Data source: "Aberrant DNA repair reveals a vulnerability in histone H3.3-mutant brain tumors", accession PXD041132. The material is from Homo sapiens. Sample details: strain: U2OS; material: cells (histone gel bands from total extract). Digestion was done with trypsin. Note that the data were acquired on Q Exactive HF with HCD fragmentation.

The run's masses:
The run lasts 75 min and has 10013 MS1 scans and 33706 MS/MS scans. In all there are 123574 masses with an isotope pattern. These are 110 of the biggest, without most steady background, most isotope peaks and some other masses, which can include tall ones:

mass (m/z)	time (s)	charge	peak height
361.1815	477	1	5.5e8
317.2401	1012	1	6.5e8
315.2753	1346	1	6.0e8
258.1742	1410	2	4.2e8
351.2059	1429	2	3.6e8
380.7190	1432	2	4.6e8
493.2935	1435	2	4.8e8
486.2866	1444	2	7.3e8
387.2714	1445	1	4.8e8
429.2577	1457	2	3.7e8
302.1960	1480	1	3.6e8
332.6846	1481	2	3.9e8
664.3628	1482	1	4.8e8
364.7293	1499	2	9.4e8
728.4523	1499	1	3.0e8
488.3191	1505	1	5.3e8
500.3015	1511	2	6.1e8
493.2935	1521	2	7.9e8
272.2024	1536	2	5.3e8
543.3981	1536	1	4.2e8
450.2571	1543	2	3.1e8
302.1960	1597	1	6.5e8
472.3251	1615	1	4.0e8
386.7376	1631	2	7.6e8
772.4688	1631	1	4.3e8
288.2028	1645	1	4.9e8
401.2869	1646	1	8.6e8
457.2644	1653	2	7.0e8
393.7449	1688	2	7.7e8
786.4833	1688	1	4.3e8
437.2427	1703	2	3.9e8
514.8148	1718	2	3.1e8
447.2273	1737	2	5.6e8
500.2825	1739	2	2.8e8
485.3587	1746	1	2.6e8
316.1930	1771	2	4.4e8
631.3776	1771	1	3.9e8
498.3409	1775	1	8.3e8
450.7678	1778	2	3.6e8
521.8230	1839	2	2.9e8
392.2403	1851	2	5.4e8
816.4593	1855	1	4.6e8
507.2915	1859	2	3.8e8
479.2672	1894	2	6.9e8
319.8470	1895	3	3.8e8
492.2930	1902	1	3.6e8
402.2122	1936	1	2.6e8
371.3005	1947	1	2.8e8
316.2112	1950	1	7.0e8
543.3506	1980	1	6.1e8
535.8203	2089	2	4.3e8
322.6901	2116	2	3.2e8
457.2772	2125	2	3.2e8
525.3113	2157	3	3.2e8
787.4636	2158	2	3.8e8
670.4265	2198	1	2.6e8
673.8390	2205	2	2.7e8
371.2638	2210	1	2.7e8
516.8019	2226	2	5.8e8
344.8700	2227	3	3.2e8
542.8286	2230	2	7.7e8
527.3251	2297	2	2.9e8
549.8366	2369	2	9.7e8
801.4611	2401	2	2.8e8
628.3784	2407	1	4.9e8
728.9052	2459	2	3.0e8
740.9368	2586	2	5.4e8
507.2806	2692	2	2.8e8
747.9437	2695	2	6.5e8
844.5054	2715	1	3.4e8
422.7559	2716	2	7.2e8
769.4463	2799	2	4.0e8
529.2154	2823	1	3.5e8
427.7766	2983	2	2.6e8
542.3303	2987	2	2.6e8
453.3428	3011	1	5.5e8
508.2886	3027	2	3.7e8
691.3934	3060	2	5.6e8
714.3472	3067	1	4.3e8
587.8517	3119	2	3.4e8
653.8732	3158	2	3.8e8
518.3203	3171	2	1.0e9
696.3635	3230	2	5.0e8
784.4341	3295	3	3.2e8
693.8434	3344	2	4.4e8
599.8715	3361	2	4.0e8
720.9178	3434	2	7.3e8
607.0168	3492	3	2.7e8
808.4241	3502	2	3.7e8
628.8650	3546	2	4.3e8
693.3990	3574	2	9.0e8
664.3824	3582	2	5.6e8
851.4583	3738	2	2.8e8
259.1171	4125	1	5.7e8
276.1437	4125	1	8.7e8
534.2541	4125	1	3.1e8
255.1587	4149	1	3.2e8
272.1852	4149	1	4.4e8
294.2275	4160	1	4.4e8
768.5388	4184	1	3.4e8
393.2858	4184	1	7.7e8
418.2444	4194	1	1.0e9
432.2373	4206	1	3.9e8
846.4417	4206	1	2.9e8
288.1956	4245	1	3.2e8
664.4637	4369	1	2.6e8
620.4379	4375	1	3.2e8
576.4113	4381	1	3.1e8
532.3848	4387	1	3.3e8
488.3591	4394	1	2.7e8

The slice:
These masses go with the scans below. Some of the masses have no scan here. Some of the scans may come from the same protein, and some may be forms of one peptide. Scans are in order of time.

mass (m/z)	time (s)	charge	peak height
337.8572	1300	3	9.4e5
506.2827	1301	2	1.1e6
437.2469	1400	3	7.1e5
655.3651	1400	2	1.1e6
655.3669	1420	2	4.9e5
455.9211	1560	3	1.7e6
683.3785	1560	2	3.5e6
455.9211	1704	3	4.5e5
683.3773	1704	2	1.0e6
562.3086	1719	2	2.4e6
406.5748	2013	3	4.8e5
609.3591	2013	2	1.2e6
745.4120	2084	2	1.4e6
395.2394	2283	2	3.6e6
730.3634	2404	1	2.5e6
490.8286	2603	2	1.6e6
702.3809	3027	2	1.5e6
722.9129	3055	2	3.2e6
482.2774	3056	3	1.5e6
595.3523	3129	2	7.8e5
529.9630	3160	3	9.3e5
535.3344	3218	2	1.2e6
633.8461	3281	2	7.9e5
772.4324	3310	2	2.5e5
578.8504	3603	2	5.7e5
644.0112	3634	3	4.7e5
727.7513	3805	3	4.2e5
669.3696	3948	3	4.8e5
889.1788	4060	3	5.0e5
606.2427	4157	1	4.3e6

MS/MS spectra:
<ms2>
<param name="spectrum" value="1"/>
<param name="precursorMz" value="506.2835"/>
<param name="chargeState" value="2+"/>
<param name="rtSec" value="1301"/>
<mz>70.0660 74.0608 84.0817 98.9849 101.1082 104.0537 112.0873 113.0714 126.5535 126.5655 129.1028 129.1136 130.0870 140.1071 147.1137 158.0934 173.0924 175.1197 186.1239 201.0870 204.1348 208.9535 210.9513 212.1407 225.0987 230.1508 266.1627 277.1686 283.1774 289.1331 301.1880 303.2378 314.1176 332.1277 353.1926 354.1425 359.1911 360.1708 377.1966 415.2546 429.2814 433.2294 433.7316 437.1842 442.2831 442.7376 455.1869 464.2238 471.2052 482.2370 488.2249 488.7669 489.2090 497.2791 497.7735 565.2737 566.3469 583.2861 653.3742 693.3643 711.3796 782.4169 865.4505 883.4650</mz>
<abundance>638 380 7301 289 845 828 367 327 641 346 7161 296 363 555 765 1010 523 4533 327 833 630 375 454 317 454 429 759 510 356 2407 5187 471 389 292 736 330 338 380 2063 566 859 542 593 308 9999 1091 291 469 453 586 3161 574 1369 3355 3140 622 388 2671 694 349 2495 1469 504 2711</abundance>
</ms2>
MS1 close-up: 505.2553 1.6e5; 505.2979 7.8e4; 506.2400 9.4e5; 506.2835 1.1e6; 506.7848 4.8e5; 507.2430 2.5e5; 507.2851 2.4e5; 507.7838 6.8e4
Candidate: KTESHKPGK (confident)
Protein: Histone H2A type 2-B (H2AC21, Q8IUE6)
Annotation: y1 (147.11) | y2 (204.13) | y3 (301.19) | y4 (429.28) | y5 (566.35) | y6 (653.37) | y7 (782.42) | y8 (883.47) | b2 (230.15) | b3 (359.19) | b5 (583.29) | b6 (711.38) | b8 (865.45) | b8++ (433.23) | y1-H2O (129.10) | y1-NH3 (130.09) | y2-H2O (186.12) | y3-H2O (283.18) | b2-H2O (212.14) | b5-H2O (565.27) | b6-H2O (693.36) | a1 (101.11) | p-H2O++ (497.28) | p-NH3++ (497.77) | internal SHK (353.19) | internal ESH (354.14) | internal TESH (455.19) | internal ESHK (482.24) | P immonium (70.07) | T immonium (74.06) | K-NH3 immonium (84.08) | b8++ M+1 (433.73)

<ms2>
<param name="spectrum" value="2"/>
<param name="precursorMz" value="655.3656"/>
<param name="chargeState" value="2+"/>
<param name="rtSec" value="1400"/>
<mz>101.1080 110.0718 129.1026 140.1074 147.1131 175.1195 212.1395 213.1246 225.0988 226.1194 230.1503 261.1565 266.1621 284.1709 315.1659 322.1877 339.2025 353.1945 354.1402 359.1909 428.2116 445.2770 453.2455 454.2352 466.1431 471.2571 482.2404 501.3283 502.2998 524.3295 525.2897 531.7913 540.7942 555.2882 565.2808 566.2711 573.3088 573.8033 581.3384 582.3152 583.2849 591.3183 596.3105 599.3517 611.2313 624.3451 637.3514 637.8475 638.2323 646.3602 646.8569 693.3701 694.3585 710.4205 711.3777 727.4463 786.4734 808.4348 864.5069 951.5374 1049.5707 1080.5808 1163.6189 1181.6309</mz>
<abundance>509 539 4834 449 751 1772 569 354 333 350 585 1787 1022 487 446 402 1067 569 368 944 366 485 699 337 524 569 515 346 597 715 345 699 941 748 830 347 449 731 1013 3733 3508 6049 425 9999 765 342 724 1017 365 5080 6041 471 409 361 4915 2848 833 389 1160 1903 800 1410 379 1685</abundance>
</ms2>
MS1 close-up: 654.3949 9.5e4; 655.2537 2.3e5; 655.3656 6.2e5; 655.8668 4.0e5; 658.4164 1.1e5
Relative to scan 1, the neutral mass is about 298.16 Da heavier. The peaks in common include scan 1's b2, b3, b5, b6 and y1. Shifted by that mass, divided by the ion's charge: that scan's b8 to 1163.62 (b10 here), b8++ to 582.32 (b10++ here), y2 to 502.30 (y4 here), y3 to 599.35 (y5 here), y4 to 727.45 (y6 here).
Candidate: KTESHKPGK(+56.03)NK (probable)
Protein: Histone H2A type 2-B (H2AC21, Q8IUE6)
Annotation: y1 (147.11) | y2 (261.16) | y3 (445.28) | y4 (502.30) | y5 (599.35) | y6 (727.45) | y7 (864.51) | y8 (951.54) | y9 (1080.58) | y9++ (540.79) | y10 (1181.63) | y10++ (591.32) | b2 (230.15) | b3 (359.19) | b5 (583.28) | b6 (711.38) | b7 (808.43) | b9 (1049.57) | b9++ (525.29) | b10 (1163.62) | b10++ (582.32) | y1-H2O (129.10) | y6-NH3 (710.42) | y9-H2O++ (531.79) | b2-H2O (212.14) | b2-NH3 (213.12) | b4-H2O (428.21) | b6-H2O (693.37) | b6-NH3 (694.36) | b10-H2O++ (573.31) | b10-NH3++ (573.80) | a1 (101.11) | a5 (555.29) | p-H2O++ (646.36) | p-NH3++ (646.86) | internal SH (225.10) | internal HK (266.16) | internal PGK(+56.03) (339.20) | internal SHK (353.19) | internal ESH (354.14) | internal PGK(+56.03)N (453.25) | H immonium (110.07)

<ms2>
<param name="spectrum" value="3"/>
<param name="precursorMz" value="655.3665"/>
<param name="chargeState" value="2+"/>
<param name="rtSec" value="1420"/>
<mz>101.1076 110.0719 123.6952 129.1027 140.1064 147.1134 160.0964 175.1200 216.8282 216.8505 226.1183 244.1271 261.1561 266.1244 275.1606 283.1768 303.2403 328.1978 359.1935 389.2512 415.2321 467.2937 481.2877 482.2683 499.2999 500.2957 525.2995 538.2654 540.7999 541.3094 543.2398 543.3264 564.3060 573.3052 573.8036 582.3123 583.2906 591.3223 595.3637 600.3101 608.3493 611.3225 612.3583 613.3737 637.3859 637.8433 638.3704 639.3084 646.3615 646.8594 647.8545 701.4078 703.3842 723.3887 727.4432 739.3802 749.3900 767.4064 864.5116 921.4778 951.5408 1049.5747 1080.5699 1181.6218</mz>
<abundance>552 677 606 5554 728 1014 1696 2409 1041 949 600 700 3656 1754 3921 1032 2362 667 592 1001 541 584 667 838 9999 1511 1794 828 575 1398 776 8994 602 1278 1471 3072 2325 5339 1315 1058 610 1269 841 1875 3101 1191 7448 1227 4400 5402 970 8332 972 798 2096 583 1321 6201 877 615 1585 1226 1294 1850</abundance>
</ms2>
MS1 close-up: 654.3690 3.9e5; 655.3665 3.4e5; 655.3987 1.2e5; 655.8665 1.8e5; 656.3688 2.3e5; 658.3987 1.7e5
Same precursor as scan 2 and at about the same time. A modification may sit on another residue here, which would move the fragments between the two sites. Shared peaks include that scan's y2, y6, y7, y8, y9, y9++, y10 and y10++.
Candidate: KTESHK(+56.03)PGKNK (probable)
Protein: Histone H2A type 2-B (H2AC21, Q8IUE6)
Annotation: y1 (147.11) | y2 (261.16) | y3 (389.25) | y5 (543.33) | y6 (727.44) | y7 (864.51) | y8 (951.54) | y9 (1080.57) | y9++ (540.80) | y10 (1181.62) | y10++ (591.32) | b3 (359.19) | b5 (583.29) | b6 (767.41) | b8 (921.48) | b9 (1049.57) | b9++ (525.30) | b10++ (582.31) | y1-H2O (129.10) | y2-NH3 (244.13) | b6-H2O (749.39) | b10-H2O++ (573.31) | b10-NH3++ (573.80) | a1 (101.11) | p-H2O++ (646.36) | p-NH3++ (646.86) | internal PGK (283.18) | internal ESHK(+56.03) (538.27) | H immonium (110.07)

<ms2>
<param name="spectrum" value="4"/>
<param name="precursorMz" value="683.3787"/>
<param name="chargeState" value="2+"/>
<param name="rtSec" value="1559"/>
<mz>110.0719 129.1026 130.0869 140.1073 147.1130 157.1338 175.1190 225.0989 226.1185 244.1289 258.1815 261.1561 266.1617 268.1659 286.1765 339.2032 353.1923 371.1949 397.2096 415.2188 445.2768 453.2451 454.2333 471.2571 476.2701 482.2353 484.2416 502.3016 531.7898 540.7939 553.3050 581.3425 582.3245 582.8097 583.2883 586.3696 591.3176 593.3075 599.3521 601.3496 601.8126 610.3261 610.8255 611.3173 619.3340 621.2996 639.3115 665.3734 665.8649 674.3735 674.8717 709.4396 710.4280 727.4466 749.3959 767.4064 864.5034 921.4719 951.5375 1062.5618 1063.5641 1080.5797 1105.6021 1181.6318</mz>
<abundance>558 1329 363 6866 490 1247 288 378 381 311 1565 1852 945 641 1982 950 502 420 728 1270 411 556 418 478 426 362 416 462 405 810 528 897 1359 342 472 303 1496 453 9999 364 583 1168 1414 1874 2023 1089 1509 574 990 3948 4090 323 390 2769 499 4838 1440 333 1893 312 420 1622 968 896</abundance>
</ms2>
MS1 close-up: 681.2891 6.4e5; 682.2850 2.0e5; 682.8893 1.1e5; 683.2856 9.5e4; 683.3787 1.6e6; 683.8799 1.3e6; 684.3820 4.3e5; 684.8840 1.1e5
Against scan 3, the neutral mass is about 56.02 Da heavier. The peaks in common include that scan's y2, y6, y7, y8, y9, y9++, y10 and y10++. Shifted by that mass, divided by the ion's charge: scan 3's b3 to 415.22, b5 to 639.31, b9 to 1105.60, b9++ to 553.31, b10++ to 610.33.
Candidate: K(+56.03)TESHKPGK(+56.03)NK (likely); else (+56.03)-KTESHKPGK(+56.03)NK (unlikely)
Localization is not certain.
Protein: Histone H2A type 2-B (H2AC21, Q8IUE6)
Annotation (top candidate): y1 (147.11) | y2 (261.16) | y3 (445.28) | y4 (502.30) | y5 (599.35) | y6 (727.45) | y7 (864.50) | y8 (951.54) | y8++ (476.27) | y9 (1080.58) | y9++ (540.79) | y10 (1181.63) | y10++ (591.32) | b2 (286.18) | b3 (415.22) | b5 (639.31) | b6 (767.41) | b8 (921.47) | b9 (1105.60) | b9++ (553.31) | b10++ (610.33) | y1-H2O (129.10) | y1-NH3 (130.09) | y2-NH3 (244.13) | y5-NH3 (582.32) | y9-H2O (1062.56) | y9-NH3 (1063.56) | y9-H2O++ (531.79) | y10-NH3++ (582.81) | b2-H2O (268.17) | b3-H2O (397.21) | b4-H2O (484.24) | b5-H2O (621.30) | b6-H2O (749.40) | b10-NH3++ (601.81) | a1 (157.13) | a2 (258.18) | a5 (611.32) | p-H2O++ (674.37) | p-NH3++ (674.87) | internal SH (225.10) | internal HK (266.16) | internal PGK(+56.03) (339.20) | internal SHK (353.19) | internal PGK(+56.03)N (453.25) | internal ESHK (482.24) | H immonium (110.07) | b10++ M+1 (610.83)

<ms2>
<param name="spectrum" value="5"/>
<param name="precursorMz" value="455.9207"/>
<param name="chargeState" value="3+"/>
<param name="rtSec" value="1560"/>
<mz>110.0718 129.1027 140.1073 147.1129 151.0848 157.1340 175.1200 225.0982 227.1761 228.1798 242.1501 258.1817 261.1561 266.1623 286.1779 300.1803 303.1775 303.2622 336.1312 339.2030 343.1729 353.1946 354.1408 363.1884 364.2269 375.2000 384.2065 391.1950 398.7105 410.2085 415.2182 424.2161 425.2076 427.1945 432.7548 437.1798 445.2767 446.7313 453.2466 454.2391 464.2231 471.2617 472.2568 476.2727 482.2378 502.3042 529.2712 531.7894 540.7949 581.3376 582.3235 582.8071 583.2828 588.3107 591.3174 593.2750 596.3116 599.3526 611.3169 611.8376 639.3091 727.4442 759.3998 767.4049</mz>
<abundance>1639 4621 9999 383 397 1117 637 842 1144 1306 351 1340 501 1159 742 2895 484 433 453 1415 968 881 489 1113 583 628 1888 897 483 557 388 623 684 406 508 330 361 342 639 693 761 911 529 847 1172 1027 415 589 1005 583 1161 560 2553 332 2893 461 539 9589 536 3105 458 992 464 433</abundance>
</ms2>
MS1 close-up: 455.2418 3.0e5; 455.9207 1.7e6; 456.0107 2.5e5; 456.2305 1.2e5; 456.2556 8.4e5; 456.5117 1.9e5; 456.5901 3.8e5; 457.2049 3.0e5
Compared with scan 3, the neutral mass is about 56.02 Da heavier. The peaks in common include scan 3's b6, y1, y2, y6, y9++ and y10++. Shifted by that mass: scan 3's b3 to 415.22, b5 to 639.31, y3 to 445.28, y5 to 599.35.
Candidate: K(+56.03)TESHKPGK(+56.03)NK (probable)
Protein: Histone H2A type 2-B (H2AC21, Q8IUE6)
Annotation: y1 (147.11) | y2 (261.16) | y3 (445.28) | y4 (502.30) | y5 (599.35) | y5++ (300.18) | y6 (727.44) | y6++ (364.23) | y7++ (432.75) | y8++ (476.27) | y9++ (540.79) | y10++ (591.32) | b2 (286.18) | b3 (415.22) | b5 (639.31) | b6 (767.40) | b6++ (384.21) | y1-H2O (129.10) | y5-NH3 (582.32) | y9-H2O++ (531.79) | y10-NH3++ (582.81) | b6-H2O++ (375.20) | b7-NH3++ (424.22) | a1 (157.13) | a2 (258.18) | a5 (611.32) | internal SH (225.10) | internal GK(+56.03) (242.15) | internal HK (266.16) | internal ESH-H2O (336.13) | internal PGK(+56.03) (339.20) | internal SHK (353.19) | internal ESH (354.14) | internal PGK(+56.03)N (453.25) | internal ESHK (482.24) | H immonium (110.07)

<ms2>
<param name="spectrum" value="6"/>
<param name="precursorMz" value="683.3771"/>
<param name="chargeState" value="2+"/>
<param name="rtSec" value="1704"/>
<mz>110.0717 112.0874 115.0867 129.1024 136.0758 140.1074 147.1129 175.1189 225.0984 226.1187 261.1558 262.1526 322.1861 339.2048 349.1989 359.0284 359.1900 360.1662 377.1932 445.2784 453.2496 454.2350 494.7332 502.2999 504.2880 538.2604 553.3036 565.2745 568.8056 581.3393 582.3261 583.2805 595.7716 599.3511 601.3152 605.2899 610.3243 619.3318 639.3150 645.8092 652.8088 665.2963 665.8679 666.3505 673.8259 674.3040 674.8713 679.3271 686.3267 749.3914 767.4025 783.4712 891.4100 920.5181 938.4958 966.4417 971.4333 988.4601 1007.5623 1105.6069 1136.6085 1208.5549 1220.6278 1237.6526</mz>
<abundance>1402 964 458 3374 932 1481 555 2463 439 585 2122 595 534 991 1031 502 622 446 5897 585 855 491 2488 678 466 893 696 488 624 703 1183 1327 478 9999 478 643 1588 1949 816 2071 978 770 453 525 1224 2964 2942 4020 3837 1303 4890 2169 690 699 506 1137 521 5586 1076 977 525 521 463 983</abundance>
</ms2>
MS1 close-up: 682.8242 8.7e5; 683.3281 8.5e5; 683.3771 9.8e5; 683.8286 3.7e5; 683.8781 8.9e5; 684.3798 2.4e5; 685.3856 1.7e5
Same neutral mass as scan 5, in a different charge state, but 2 min later. A modification may sit on another residue here, which would move the fragments between the two sites. The peaks in common include that scan's b6, y1, y2, y3, y4 and y5.
Candidate: KTESHK(+56.03)PGK(+56.03)NK (probable)
Protein: Histone H2A type 2-B (H2AC21, Q8IUE6)
Annotation: y1 (147.11) | y2 (261.16) | y3 (445.28) | y4 (502.30) | y5 (599.35) | y6 (783.47) | y7 (920.52) | y8 (1007.56) | y8++ (504.29) | y9 (1136.61) | y9++ (568.81) | y10 (1237.65) | y10++ (619.33) | b3 (359.19) | b5 (583.28) | b6 (767.40) | b9 (1105.61) | b9++ (553.30) | b10++ (610.32) | y1-H2O (129.10) | y5-NH3 (582.33) | y10-NH3 (1220.63) | b5-H2O (565.27) | b6-H2O (749.39) | b10-H2O++ (601.32) | p-NH3++ (674.87) | internal SH (225.10) | internal HK(+56.03) (322.19) | internal K(+56.03)PG (339.20) | internal ESHK(+56.03) (538.26) | H immonium (110.07)

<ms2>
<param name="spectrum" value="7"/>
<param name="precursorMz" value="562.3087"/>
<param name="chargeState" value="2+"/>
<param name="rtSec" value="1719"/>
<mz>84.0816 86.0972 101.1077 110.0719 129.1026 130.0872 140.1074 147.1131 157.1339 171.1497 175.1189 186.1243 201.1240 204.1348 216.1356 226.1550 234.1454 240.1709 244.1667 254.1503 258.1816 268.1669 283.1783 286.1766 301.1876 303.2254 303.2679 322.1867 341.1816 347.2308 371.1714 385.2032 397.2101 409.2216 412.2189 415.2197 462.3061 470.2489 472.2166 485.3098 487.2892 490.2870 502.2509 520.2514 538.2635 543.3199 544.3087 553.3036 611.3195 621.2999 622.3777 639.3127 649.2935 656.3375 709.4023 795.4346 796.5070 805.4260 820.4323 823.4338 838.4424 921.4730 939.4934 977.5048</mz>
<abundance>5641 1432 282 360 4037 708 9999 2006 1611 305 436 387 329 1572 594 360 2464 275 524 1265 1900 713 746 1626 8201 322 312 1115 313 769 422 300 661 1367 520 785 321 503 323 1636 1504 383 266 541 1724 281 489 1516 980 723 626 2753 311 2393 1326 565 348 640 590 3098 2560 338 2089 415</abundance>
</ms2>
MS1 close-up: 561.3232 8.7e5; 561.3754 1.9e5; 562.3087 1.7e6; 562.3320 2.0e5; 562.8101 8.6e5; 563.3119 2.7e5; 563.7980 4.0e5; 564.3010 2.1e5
Candidate: (+56.03)-KTESHK(+56.03)PGK (possible); else K(+56.03)TESHK(+56.03)PGK (possible)
Localization is not certain.
Protein: Histone H2A type 2-B (H2AC21, Q8IUE6)
Annotation (top candidate): y1 (147.11) | y2 (204.13) | y3 (301.19) | y4 (485.31) | y6 (709.40) | y7 (838.44) | y8 (939.49) | y8++ (470.25) | b2 (286.18) | b3 (415.22) | b4 (502.25) | b5 (639.31) | b6 (823.43) | b6++ (412.22) | b8 (977.50) | y1-H2O (129.10) | y1-NH3 (130.09) | y2-H2O (186.12) | y3-H2O (283.18) | y7-H2O (820.43) | y8-H2O (921.47) | b2-H2O (268.17) | b3-H2O (397.21) | b5-H2O (621.30) | b6-H2O (805.43) | a1 (157.13) | a2 (258.18) | a5 (611.32) | a6 (795.43) | p-H2O++ (553.30) | internal HK(+56.03) (322.19) | internal SHK(+56.03) (409.22) | internal ESHK(+56.03) (538.26) | K-NH3 immonium (84.08) | K immonium (101.11) | H immonium (110.07)

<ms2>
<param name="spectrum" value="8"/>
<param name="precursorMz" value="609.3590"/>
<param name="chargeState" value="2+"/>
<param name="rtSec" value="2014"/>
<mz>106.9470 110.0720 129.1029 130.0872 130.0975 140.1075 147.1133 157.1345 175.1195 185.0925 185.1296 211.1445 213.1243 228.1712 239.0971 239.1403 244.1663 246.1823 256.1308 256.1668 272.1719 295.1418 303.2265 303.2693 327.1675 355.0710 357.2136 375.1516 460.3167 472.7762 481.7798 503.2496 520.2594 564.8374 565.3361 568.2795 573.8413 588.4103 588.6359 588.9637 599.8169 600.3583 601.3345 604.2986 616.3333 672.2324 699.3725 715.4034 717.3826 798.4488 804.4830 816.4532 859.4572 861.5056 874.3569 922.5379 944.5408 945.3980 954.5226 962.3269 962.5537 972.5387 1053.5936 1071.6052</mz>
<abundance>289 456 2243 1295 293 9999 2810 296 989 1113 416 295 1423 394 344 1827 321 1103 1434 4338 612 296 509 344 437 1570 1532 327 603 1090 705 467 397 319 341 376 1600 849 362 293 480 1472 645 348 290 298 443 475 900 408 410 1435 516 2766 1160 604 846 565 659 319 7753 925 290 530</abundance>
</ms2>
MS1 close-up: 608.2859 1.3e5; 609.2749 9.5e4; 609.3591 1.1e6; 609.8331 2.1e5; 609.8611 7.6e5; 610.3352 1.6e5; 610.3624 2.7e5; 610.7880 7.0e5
Candidate: AK(+56.03)TGTDKTLVK (probable)
Protein: Coactosin-like protein (COTL1, Q14019)
Annotation: y1 (147.11) | y2 (246.18) | y4 (460.32) | y5 (588.41) | y7 (804.48) | y8 (861.51) | y9 (962.55) | y9++ (481.78) | y10++ (573.84) | b2 (256.17) | b3 (357.21) | b8 (859.46) | b9 (972.54) | b10 (1071.61) | y1-H2O (129.10) | y1-NH3 (130.09) | y9-H2O (944.54) | y9-H2O++ (472.78) | y10-H2O++ (564.84) | b2-NH3 (239.14) | b9-H2O (954.52) | b10-H2O (1053.59) | a2 (228.17) | p-H2O++ (600.36) | internal TGTD (375.15) | y10-H2O++ M+1 (565.34)

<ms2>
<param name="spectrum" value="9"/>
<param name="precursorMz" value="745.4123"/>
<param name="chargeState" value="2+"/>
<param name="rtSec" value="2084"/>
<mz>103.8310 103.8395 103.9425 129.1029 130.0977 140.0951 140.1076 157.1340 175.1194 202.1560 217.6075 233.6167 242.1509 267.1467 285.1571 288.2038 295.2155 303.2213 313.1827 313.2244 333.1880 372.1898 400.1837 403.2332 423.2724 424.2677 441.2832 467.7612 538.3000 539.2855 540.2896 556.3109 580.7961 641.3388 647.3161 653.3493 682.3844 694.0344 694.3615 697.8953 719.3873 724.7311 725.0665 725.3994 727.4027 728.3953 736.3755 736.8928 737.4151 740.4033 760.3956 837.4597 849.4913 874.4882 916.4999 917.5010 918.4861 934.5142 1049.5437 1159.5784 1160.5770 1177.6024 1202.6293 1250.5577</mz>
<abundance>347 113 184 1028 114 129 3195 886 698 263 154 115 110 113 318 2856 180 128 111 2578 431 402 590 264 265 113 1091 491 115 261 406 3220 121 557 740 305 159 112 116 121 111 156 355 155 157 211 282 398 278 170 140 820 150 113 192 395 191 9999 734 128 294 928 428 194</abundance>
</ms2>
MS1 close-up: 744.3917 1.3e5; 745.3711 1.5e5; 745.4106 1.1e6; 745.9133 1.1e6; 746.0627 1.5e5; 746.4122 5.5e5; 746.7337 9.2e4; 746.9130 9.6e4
Candidate: KK(+56.03)QDPPVTHDLR (possible); else K(+56.03)KQDPPVTHDLR (unlikely)
Localization is not certain.
Protein: DnaJ homolog subfamily B member 1 (DNAJB1, P25685)
Annotation (top candidate): y1 (175.12) | y2 (288.20) | y3 (403.23) | y4 (540.29) | y5 (641.34) | y6 (740.40) | y7 (837.46) | y8 (934.51) | y8++ (467.76) | y9 (1049.54) | y10 (1177.60) | b2 (313.22) | b3 (441.28) | b4 (556.31) | b7 (849.49) | b10 (1202.63) | y8-H2O (916.50) | y10-H2O (1159.58) | y10-NH3 (1160.58) | y10-NH3++ (580.80) | b2-H2O (295.22) | b3-H2O (423.27) | b4-H2O (538.30) | b4-NH3 (539.29) | p-NH3++ (736.89) | internal PPVTHD (647.32)

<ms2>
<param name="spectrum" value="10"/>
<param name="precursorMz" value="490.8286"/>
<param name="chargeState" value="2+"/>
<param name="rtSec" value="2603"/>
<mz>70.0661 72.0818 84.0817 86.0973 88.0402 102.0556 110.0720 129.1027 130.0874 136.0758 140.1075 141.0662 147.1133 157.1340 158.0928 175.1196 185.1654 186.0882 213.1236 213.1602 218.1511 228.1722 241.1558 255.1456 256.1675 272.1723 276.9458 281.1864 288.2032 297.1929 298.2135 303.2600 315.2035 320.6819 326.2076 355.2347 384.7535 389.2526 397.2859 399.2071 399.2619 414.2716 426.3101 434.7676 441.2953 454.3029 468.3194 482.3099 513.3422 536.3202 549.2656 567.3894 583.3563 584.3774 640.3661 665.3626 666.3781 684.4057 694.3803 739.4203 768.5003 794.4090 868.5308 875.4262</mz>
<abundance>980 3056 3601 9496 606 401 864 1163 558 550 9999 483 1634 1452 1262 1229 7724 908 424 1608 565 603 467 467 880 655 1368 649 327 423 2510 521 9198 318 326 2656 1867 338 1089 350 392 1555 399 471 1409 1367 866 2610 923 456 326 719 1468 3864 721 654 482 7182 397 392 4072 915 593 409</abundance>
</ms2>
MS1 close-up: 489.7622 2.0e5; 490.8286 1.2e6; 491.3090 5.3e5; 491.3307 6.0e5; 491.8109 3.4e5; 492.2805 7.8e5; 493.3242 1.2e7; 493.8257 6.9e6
Candidate: VIK(+56.03)AVVPAK (probable)
Protein: S-adenosylmethionine synthase isoform type-2 (MAT2A, P31153)
Annotation: y1 (147.11) | y2 (218.15) | y3 (315.20) | y4 (414.27) | y5 (513.34) | y6 (584.38) | y7 (768.50) | y7++ (384.75) | y8++ (441.30) | b2 (213.16) | b3 (397.29) | b4 (468.32) | b5 (567.39) | y1-H2O (129.10) | y1-NH3 (130.09) | y3-H2O (297.19) | a2 (185.17) | internal K(+56.03)A-CO (228.17) | internal K(+56.03)A (256.17) | internal IK(+56.03) (298.21) | internal K(+56.03)AV (355.23) | internal K(+56.03)AVV (454.30) | P immonium (70.07) | V immonium (72.08) | K-NH3 immonium (84.08) | L/I immonium (86.10)

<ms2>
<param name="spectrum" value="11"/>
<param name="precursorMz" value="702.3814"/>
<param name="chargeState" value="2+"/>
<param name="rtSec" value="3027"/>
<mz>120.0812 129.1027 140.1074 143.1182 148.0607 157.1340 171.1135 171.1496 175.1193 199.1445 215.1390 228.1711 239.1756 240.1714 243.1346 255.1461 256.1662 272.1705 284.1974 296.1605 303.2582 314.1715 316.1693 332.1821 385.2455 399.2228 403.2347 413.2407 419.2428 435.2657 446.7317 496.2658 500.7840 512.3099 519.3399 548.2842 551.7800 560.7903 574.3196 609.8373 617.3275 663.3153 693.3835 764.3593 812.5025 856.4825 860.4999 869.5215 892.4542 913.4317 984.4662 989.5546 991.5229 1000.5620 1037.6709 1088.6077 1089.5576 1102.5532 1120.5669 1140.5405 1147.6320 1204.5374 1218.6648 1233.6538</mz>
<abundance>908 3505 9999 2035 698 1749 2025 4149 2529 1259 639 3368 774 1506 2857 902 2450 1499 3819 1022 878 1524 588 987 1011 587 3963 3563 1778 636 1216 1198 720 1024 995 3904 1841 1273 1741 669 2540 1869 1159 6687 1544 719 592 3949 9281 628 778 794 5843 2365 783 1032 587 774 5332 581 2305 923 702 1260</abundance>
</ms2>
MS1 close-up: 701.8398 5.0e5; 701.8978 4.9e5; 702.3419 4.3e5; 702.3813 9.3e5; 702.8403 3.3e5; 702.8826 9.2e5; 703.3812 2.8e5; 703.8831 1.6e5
Candidate: GLIEVKTDEFPR (confident)
Protein: Acetyl-CoA acetyltransferase, cytosolic (ACAT2, Q9BWD1)
Annotation: y1 (175.12) | y2 (272.17) | y3 (419.24) | y4 (548.28) | y5 (663.32) | y6 (764.36) | y7 (892.45) | y7++ (446.73) | y8 (991.52) | y8++ (496.27) | y9 (1120.57) | y9++ (560.79) | y10 (1233.65) | y10++ (617.33) | b2 (171.11) | b3 (284.20) | b4 (413.24) | b5 (512.31) | b8 (856.48) | y2-NH3 (255.15) | y9-H2O (1102.55) | y9-H2O++ (551.78) | a2 (143.12) | a4 (385.25) | p-H2O++ (693.38) | internal IE-CO (215.14) | internal VK (228.17) | internal IE (243.13) | F immonium (120.08)

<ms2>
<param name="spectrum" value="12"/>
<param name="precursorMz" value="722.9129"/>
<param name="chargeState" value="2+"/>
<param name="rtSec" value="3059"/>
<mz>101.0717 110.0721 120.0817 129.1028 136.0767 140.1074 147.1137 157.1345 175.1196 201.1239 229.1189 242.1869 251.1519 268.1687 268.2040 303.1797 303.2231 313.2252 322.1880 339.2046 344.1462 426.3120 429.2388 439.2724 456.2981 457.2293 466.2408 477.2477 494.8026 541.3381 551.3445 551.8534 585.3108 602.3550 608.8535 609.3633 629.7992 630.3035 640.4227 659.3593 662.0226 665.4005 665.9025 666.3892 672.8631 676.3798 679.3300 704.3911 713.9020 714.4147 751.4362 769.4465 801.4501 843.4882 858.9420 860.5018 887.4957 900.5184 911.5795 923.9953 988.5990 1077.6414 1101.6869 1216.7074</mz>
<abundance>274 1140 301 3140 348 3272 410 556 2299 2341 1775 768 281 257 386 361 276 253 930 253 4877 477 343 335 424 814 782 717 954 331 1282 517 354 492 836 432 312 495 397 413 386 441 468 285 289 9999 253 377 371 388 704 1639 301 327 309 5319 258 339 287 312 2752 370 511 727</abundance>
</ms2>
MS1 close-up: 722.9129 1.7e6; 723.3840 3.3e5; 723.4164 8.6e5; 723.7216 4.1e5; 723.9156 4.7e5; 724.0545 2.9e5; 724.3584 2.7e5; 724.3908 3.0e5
Candidate: DLDLKK(+56.03)PIYQR (probable)
Protein: S-adenosylmethionine synthase isoform type-2 (MAT2A, P31153)
Annotation: y1 (175.12) | y2 (303.18) | y3 (466.24) | y5 (676.38) | y6 (860.50) | y7 (988.60) | y7++ (494.80) | y8 (1101.69) | y8++ (551.34) | y9 (1216.71) | y9++ (608.85) | y10++ (665.40) | b2 (229.12) | b3 (344.15) | b4 (457.23) | b6 (769.45) | y5-NH3 (659.36) | b6-H2O (751.44) | a2 (201.12) | a4 (429.24) | p-H2O++ (713.90) | internal LK (242.19) | internal KK(+56.03) (313.23) | internal LKK(+56.03) (426.31) | internal DLKK(+56.03) (541.34) | Q immonium (101.07) | Y immonium (136.08) | y10++ M+1 (665.90)

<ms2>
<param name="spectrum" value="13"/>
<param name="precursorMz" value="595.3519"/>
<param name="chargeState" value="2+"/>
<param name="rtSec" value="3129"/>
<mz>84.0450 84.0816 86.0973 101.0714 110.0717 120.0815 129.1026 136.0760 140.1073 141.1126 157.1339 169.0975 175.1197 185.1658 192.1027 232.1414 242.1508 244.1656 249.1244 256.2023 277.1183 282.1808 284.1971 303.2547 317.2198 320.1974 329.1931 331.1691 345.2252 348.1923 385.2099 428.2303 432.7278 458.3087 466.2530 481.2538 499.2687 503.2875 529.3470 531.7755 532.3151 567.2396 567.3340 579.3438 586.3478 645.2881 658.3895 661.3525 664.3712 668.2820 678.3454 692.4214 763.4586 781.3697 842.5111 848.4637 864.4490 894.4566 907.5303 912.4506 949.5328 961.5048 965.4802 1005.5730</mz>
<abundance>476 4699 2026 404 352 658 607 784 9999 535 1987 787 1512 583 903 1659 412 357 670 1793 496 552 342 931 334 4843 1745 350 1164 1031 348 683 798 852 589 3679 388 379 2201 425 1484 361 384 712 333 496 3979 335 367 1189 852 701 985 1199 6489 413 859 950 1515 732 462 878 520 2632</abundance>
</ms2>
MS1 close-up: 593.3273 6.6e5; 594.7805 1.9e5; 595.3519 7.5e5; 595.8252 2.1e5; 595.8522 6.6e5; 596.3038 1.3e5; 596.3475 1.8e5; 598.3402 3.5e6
Candidate: K(+56.03)YK(+56.03)EALLGR (probable)
Protein: Rho GDP-dissociation inhibitor 1 (ARHGDIA, P52565)
Annotation: y1 (175.12) | y2 (232.14) | y3 (345.23) | y4 (458.31) | y5 (529.35) | y6 (658.39) | y7 (842.51) | y8 (1005.57) | y8++ (503.29) | b2 (348.19) | b3 (532.32) | b4 (661.35) | b2-NH3 (331.17) | a1 (157.13) | a2 (320.20) | p-H2O++ (586.35) | internal LLG (284.20) | internal K(+56.03)EA (385.21) | E-H2O immonium (84.05) | L/I immonium (86.10) | Y immonium (136.08)

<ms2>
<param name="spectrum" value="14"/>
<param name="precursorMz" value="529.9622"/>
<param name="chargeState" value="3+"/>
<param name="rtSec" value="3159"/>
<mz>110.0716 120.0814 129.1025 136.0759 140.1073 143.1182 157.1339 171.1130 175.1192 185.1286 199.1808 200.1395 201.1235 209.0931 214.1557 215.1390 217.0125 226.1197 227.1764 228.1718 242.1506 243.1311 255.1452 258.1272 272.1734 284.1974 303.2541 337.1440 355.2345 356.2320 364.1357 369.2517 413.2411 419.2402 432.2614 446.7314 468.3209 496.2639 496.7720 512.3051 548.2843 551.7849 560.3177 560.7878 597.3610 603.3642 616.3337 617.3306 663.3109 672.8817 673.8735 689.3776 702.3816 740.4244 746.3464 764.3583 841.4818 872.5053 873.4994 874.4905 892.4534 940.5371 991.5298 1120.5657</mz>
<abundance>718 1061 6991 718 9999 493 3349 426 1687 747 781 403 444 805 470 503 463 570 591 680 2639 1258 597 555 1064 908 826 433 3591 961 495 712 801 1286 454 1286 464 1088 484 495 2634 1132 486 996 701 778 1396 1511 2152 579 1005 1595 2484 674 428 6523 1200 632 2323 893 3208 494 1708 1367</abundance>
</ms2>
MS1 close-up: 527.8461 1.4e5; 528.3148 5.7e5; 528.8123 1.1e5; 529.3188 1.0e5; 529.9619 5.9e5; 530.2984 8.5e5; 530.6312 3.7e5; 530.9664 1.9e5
Against scan 11, this peptide measures about 184.12 Da heavier. The peaks in common include scan 11's y6, y7, y7++, y8, y8++, y9, y9++ and y10++. Shifted by that mass: that scan's b2 to 355.23 (b3 here), b3 to 468.32 (b4 here), b4 to 597.36 (b5 here).
Candidate: K(+56.03)GLIEVKTDEFPR (likely); else (+56.03)-KGLIEVKTDEFPR (unlikely)
Localization is not certain.
Protein: Acetyl-CoA acetyltransferase, cytosolic (ACAT2, Q9BWD1)
Annotation (top candidate): y1 (175.12) | y2 (272.17) | y3 (419.24) | y4 (548.28) | y5 (663.31) | y6 (764.36) | y7 (892.45) | y7++ (446.73) | y8 (991.53) | y8++ (496.26) | y9 (1120.57) | y9++ (560.79) | y10++ (617.33) | y11++ (673.87) | y12++ (702.38) | b2 (242.15) | b3 (355.23) | b4 (468.32) | b5 (597.36) | y2-NH3 (255.15) | y6-H2O (746.35) | y9-H2O++ (551.78) | a1 (157.13) | a2 (214.16) | internal GL-CO (143.12) | internal GL (171.11) | internal LI-CO (199.18) | internal LI (227.18) | internal VK (228.17) | internal GLI (284.20) | internal GLIE (413.24) | F immonium (120.08)

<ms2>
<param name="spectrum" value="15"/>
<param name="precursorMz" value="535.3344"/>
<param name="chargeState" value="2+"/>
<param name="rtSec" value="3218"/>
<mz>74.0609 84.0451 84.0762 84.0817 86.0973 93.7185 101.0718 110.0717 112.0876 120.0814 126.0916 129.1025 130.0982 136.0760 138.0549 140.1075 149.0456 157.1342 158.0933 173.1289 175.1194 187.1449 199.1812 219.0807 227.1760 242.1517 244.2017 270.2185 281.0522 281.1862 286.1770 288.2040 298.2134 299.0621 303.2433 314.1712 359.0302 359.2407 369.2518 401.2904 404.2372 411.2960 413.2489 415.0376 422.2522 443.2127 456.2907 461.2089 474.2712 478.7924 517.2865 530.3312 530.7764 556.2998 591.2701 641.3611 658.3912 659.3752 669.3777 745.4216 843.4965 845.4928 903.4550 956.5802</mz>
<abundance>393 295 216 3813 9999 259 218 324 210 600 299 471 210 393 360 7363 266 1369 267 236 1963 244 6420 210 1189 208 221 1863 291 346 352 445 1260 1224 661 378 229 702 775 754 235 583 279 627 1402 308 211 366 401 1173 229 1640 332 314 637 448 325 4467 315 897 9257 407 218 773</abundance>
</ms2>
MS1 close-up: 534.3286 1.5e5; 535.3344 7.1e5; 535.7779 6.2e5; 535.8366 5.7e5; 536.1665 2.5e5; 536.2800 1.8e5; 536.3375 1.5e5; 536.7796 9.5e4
Candidate: LIK(+56.03)EELIR (possible); else LLK(+56.03)EELLR (possible)
Mass alone cannot separate the I and L versions.
Protein: Methylenetetrahydrofolate reductase (NADPH) (MTHFR, P42898) (or a close relative)
Annotation (top candidate): y1 (175.12) | y2 (288.20) | y3 (401.29) | y4 (530.33) | y5 (659.38) | y6 (843.50) | y6++ (422.25) | y7 (956.58) | y7++ (478.79) | b2 (227.18) | b3 (411.30) | b5 (669.38) | y1-NH3 (158.09) | y5-H2O (641.36) | y6-H2O++ (413.25) | a2 (199.18) | internal IK(+56.03)-CO (270.22) | internal K(+56.03)E-CO (286.18) | internal IK(+56.03) (298.21) | internal K(+56.03)E (314.17) | internal K(+56.03)EE (443.21) | internal IK(+56.03)EE (556.30) | E-H2O immonium (84.05) | L/I immonium (86.10) | R-NH3 immonium (112.09)

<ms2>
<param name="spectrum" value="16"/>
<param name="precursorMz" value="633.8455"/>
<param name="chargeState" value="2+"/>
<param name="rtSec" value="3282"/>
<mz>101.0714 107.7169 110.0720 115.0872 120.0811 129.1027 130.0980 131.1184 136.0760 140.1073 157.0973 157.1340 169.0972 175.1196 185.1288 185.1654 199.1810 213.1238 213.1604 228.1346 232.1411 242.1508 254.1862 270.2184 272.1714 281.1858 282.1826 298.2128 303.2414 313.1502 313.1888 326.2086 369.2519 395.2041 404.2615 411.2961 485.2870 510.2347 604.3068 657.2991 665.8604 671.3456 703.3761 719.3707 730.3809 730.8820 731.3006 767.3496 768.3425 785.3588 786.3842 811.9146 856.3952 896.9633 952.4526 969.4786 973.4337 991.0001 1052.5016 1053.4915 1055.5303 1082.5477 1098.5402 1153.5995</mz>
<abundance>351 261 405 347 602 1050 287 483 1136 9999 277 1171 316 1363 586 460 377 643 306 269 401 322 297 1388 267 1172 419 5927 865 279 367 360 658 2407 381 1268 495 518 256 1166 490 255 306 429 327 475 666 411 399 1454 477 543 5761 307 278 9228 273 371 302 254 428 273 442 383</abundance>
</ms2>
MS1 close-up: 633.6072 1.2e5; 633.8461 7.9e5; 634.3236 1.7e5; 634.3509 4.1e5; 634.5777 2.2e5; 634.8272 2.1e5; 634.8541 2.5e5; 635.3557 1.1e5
Candidate: LK(+56.03)LAQFDYGR (probable)
Protein: ATPase family AAA domain-containing protein 3A (ATAD3A, Q9NVI7) (or a close relative)
Annotation: y1 (175.12) | y2 (232.14) | y3 (395.20) | y4 (510.23) | y5 (657.30) | y6 (785.36) | y7 (856.40) | y8 (969.48) | y9 (1153.60) | b2 (298.21) | b3 (411.30) | y6-H2O (767.35) | y8-NH3 (952.45) | b2-NH3 (281.19) | a2 (270.22) | internal LA-CO (157.13) | internal LA (185.13) | internal LAQ (313.19) | internal K(+56.03)LA (369.25) | Q immonium (101.07) | F immonium (120.08) | Y immonium (136.08)

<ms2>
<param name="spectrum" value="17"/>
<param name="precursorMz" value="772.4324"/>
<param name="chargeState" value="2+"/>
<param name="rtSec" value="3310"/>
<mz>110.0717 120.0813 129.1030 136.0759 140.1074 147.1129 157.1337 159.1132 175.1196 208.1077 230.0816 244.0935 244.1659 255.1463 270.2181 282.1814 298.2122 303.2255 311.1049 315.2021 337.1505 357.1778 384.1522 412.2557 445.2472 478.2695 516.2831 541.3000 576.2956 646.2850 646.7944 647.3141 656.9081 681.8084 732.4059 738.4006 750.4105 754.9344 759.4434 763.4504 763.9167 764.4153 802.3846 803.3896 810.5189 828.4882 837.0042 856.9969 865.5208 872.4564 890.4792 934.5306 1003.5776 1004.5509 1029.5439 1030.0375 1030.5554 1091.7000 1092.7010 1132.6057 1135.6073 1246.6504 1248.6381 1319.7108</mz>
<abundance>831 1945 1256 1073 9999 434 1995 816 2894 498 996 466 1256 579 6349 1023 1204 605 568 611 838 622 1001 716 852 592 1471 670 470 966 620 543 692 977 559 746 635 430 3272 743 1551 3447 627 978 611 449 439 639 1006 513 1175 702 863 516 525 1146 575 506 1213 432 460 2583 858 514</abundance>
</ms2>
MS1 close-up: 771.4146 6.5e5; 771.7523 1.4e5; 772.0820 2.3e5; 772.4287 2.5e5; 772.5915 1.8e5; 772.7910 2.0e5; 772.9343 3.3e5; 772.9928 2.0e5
Candidate: K(+56.03)INELMPK(+56.03)YAPK (probable)
Protein: Mesencephalic astrocyte-derived neurotrophic factor (MANF, P55145)
Annotation: y1 (147.11) | y2 (244.17) | y3 (315.20) | y4 (478.27) | y6 (759.44) | y7 (890.48) | y9 (1132.61) | y10 (1246.65) | b2 (298.21) | b3 (412.26) | b4 (541.30) | y1-H2O (129.10) | a1 (157.13) | a2 (270.22) | p-NH3++ (763.92) | internal INE (357.18) | internal PK(+56.03)Y (445.25) | internal PK(+56.03)YA (516.28) | Y immonium (136.08)

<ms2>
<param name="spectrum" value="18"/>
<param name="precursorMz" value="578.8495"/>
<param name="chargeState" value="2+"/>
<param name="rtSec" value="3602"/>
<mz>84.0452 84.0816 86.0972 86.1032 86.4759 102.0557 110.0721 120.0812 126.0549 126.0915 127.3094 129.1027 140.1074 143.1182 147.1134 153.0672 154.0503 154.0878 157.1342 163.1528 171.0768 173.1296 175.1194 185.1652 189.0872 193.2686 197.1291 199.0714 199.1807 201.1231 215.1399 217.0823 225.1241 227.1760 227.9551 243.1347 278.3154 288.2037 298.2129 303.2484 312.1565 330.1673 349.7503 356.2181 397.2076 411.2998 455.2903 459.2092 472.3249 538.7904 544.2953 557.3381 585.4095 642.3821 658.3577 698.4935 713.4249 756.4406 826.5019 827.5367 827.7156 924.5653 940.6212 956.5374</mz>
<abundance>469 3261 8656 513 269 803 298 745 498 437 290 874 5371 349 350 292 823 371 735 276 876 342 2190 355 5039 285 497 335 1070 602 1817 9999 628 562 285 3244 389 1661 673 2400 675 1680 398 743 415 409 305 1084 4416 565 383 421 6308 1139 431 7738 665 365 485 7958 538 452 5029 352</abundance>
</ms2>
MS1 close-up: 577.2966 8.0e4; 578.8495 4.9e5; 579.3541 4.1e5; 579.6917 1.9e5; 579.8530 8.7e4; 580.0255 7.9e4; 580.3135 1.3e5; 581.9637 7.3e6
Candidate: SELELLK(+56.03)LR (probable)
Protein: Xaa-Arg dipeptidase (PM20D2, Q8IYS1)
Annotation: y1 (175.12) | y2 (288.20) | y3 (472.32) | y4 (585.41) | y5 (698.49) | y5++ (349.75) | y6 (827.54) | y7 (940.62) | b2 (217.08) | b3 (330.17) | b4 (459.21) | b2-H2O (199.07) | b3-H2O (312.16) | a2 (189.09) | internal LL-CO (199.18) | internal EL-CO (215.14) | internal EL-H2O (225.12) | internal LL (227.18) | internal EL (243.13) | internal LK(+56.03) (298.21) | internal LEL (356.22) | internal LLK(+56.03) (411.30) | E-H2O immonium (84.05) | L/I immonium (86.10) | E immonium (102.06)

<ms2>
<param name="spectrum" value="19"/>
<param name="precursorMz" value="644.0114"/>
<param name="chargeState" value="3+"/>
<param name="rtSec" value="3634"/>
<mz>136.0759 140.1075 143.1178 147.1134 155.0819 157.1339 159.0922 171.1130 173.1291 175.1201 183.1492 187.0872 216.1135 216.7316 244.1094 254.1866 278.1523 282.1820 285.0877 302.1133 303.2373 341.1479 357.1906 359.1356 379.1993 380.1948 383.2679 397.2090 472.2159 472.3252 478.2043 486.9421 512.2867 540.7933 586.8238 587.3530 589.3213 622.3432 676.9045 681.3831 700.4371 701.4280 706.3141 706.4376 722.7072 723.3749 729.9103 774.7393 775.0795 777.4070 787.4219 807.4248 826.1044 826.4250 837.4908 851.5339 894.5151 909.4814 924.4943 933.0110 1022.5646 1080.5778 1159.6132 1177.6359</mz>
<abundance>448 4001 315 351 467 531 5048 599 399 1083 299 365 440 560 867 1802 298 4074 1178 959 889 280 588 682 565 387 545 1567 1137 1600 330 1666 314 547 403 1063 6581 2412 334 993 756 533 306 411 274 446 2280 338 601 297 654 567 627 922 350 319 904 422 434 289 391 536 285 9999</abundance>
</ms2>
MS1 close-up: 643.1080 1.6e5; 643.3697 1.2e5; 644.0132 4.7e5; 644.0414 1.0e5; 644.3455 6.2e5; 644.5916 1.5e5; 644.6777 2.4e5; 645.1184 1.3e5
Candidate: LGWDPK(+56.03)PGEGHLDALLR (probable)
Protein: Puromycin-sensitive aminopeptidase (NPEPPS, P55786)
Annotation: y1 (175.12) | y4 (472.33) | y5 (587.35) | y6 (700.44) | y7 (837.49) | y8 (894.52) | y9++ (512.29) | y10 (1080.58) | y10++ (540.79) | y11 (1177.64) | y11++ (589.32) | y12++ (681.38) | y13++ (729.91) | y14++ (787.42) | b2 (171.11) | b3 (357.19) | b4 (472.22) | y11-H2O (1159.61) | a2 (143.12) | internal PG (155.08) | internal GW-CO (216.11) | internal GW (244.11) | internal PK(+56.03)-CO (254.19) | internal PK(+56.03) (282.18) | internal WD (302.11) | internal PGEG (341.15) | internal GWD (359.14) | internal DPK(+56.03) (397.21) | internal PGEGH (478.20) | W immonium (159.09)

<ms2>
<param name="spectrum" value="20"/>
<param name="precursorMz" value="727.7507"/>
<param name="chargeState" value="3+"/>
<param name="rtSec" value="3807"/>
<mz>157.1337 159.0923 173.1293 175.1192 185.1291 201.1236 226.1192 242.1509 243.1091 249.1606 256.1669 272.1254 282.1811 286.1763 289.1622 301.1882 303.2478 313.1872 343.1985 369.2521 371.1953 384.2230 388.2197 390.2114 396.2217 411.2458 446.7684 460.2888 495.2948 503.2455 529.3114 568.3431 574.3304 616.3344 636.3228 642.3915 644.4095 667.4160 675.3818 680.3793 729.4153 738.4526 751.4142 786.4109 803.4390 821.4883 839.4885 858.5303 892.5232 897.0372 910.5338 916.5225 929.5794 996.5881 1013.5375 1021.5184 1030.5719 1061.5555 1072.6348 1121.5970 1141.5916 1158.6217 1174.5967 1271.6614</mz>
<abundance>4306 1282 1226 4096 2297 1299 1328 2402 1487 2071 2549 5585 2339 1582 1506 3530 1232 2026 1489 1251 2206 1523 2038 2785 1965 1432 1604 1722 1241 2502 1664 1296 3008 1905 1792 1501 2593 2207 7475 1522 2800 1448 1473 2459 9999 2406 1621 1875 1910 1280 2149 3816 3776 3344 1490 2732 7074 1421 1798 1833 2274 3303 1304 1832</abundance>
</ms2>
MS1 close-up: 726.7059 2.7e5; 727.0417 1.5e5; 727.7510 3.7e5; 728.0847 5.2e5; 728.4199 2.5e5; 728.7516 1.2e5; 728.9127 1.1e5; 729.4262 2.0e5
Candidate: ALAK(+56.03)QVATALQNLQTK(+56.03)TNR (probable)
Protein: Vinculin (VCL, P18206)
Annotation: y1 (175.12) | y2 (289.16) | y3 (390.21) | y4 (574.33) | y5 (675.38) | y6 (803.44) | y7 (916.52) | y8 (1030.57) | y9 (1158.62) | b2 (185.13) | b3 (256.17) | b5 (568.34) | b6 (667.42) | b7 (738.45) | b8 (839.49) | b9 (910.53) | y6-NH3 (786.41) | y8-NH3 (1013.54) | y9-NH3 (1141.59) | b8-H2O (821.49) | b8-H2O++ (411.25) | b9-H2O (892.52) | b9-H2O++ (446.77) | a2 (157.13) | internal LQ (242.15) | internal QN (243.11) | internal TK(+56.03) (286.18) | internal K(+56.03)Q (313.19) | internal LQT (343.20) | internal LAK(+56.03) (369.25) | internal AK(+56.03)Q (384.22)

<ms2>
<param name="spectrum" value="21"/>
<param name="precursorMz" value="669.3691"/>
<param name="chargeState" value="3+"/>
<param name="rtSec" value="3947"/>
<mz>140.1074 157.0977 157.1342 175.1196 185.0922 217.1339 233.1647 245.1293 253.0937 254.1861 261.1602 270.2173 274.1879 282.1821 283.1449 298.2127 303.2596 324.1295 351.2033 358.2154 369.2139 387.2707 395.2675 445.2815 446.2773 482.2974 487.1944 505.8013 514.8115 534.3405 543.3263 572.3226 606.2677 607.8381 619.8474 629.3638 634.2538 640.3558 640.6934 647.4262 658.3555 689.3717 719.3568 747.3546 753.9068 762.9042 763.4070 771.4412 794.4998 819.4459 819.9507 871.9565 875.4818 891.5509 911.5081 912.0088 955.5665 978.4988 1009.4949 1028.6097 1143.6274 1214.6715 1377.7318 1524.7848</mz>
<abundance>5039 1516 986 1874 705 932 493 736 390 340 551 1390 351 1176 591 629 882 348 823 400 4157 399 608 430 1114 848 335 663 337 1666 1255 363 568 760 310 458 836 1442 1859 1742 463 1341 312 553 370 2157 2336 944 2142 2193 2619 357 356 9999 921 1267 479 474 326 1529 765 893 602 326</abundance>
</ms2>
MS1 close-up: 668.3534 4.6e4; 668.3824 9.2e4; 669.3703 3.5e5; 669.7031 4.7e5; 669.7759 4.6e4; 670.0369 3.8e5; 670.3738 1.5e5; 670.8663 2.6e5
Candidate: SPK(+56.03)LFYADHPFIFLVR (probable)
Protein: Serpin H1 (SERPINH1, P50454)
Annotation: y1 (175.12) | y2 (274.19) | y3 (387.27) | y4 (534.34) | y5 (647.43) | y6 (794.50) | y7 (891.55) | y7++ (446.28) | y8 (1028.61) | y8++ (514.81) | y9 (1143.63) | y9++ (572.32) | y10 (1214.67) | y10++ (607.84) | y11 (1377.73) | y11++ (689.37) | y12++ (762.90) | y13++ (819.45) | y14++ (911.51) | y15+++ (640.36) | b2 (185.09) | b3 (369.21) | b4 (482.30) | b5 (629.36) | b8 (978.50) | y12-H2O++ (753.91) | b3-H2O (351.20) | a2 (157.10) | internal PF-CO (217.13) | internal LF-CO (233.16) | internal PF (245.13) | internal DH (253.09) | internal PK(+56.03)-CO (254.19) | internal LF (261.16) | internal K(+56.03)L-CO (270.22) | internal PK(+56.03) (282.18) | internal K(+56.03)L (298.21) | internal ADH (324.13) | internal PFI (358.22) | internal PK(+56.03)L (395.27) | internal K(+56.03)LF (445.28) | internal YADH (487.19) | y15+++ M+1 (640.69) | y12++ M+1 (763.41) | y13++ M+1 (819.95) | y14++ M+1 (912.01)

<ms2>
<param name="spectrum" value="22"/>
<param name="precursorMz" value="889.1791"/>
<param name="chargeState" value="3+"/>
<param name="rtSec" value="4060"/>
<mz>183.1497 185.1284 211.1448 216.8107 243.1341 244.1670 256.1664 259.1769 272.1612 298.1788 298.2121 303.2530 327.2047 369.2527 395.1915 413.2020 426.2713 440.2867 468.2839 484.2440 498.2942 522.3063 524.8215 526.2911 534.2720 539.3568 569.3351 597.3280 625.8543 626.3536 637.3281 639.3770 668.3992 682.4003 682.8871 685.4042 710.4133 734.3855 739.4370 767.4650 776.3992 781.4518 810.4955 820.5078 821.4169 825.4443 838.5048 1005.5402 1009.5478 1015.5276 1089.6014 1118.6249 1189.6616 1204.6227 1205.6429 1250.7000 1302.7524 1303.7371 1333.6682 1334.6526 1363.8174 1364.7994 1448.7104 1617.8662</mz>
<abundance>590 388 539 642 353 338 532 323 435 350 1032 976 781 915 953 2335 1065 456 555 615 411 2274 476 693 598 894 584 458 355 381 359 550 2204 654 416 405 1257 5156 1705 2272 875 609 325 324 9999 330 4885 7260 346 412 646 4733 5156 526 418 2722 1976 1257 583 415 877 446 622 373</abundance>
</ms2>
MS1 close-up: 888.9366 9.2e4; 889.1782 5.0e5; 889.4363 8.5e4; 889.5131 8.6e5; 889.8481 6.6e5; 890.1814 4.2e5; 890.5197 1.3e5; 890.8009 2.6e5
Candidate: no reliable match

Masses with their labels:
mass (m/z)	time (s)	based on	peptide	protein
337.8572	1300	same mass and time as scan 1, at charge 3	KTESHKPGK	H2AC21
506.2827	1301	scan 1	KTESHKPGK	H2AC21
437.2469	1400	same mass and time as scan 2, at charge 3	KTESHKPGK(+56.03)NK	H2AC21
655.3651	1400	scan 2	KTESHKPGK(+56.03)NK	H2AC21
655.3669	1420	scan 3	KTESHK(+56.03)PGKNK	H2AC21
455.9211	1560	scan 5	K(+56.03)TESHKPGK(+56.03)NK	H2AC21
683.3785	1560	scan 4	K(+56.03)TESHKPGK(+56.03)NK (site uncertain)	H2AC21
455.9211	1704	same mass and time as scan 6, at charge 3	KTESHK(+56.03)PGK(+56.03)NK	H2AC21
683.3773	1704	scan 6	KTESHK(+56.03)PGK(+56.03)NK	H2AC21
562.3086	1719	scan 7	(+56.03)-KTESHK(+56.03)PGK (site uncertain)	H2AC21
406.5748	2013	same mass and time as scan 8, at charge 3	AK(+56.03)TGTDKTLVK	COTL1
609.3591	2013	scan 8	AK(+56.03)TGTDKTLVK	COTL1
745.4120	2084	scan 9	KK(+56.03)QDPPVTHDLR (site uncertain)	DNAJB1
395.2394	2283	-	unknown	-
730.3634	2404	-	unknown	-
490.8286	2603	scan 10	VIK(+56.03)AVVPAK	MAT2A
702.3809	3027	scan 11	GLIEVKTDEFPR	ACAT2
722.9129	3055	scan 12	DLDLKK(+56.03)PIYQR	MAT2A
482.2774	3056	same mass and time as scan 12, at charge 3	DLDLKK(+56.03)PIYQR	MAT2A
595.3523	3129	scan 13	K(+56.03)YK(+56.03)EALLGR	ARHGDIA
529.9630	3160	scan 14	K(+56.03)GLIEVKTDEFPR (site uncertain)	ACAT2
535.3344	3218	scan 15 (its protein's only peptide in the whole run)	LIK(+56.03)EELIR (I or L uncertain)	MTHFR (or a close relative) (rests on one peptide)
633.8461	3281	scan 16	LK(+56.03)LAQFDYGR	ATAD3A (or a close relative)
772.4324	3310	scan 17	K(+56.03)INELMPK(+56.03)YAPK	MANF
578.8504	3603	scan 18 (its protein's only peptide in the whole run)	SELELLK(+56.03)LR	PM20D2 (rests on one peptide)
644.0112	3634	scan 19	LGWDPK(+56.03)PGEGHLDALLR	NPEPPS
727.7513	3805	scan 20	ALAK(+56.03)QVATALQNLQTK(+56.03)TNR	VCL
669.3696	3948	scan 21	SPK(+56.03)LFYADHPFIFLVR	SERPINH1
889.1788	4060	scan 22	unknown	-
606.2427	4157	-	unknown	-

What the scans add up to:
- Scans 1, 2, 3, 4, 5, 6 and 7: 2 peptides of Histone H2A type 2-B (H2AC21, Q8IUE6). These scans cover residues 120-130 of its 130 residues.
- Scans 10 and 12: 2 peptides of S-adenosylmethionine synthase isoform type-2 (MAT2A, P31153). These scans cover residues 226-234 and 363-373 of its 395 residues.
- Scans 11 and 14: 2 peptides of Acetyl-CoA acetyltransferase, cytosolic (ACAT2, Q9BWD1). These scans cover residues 211-223 of its 397 residues.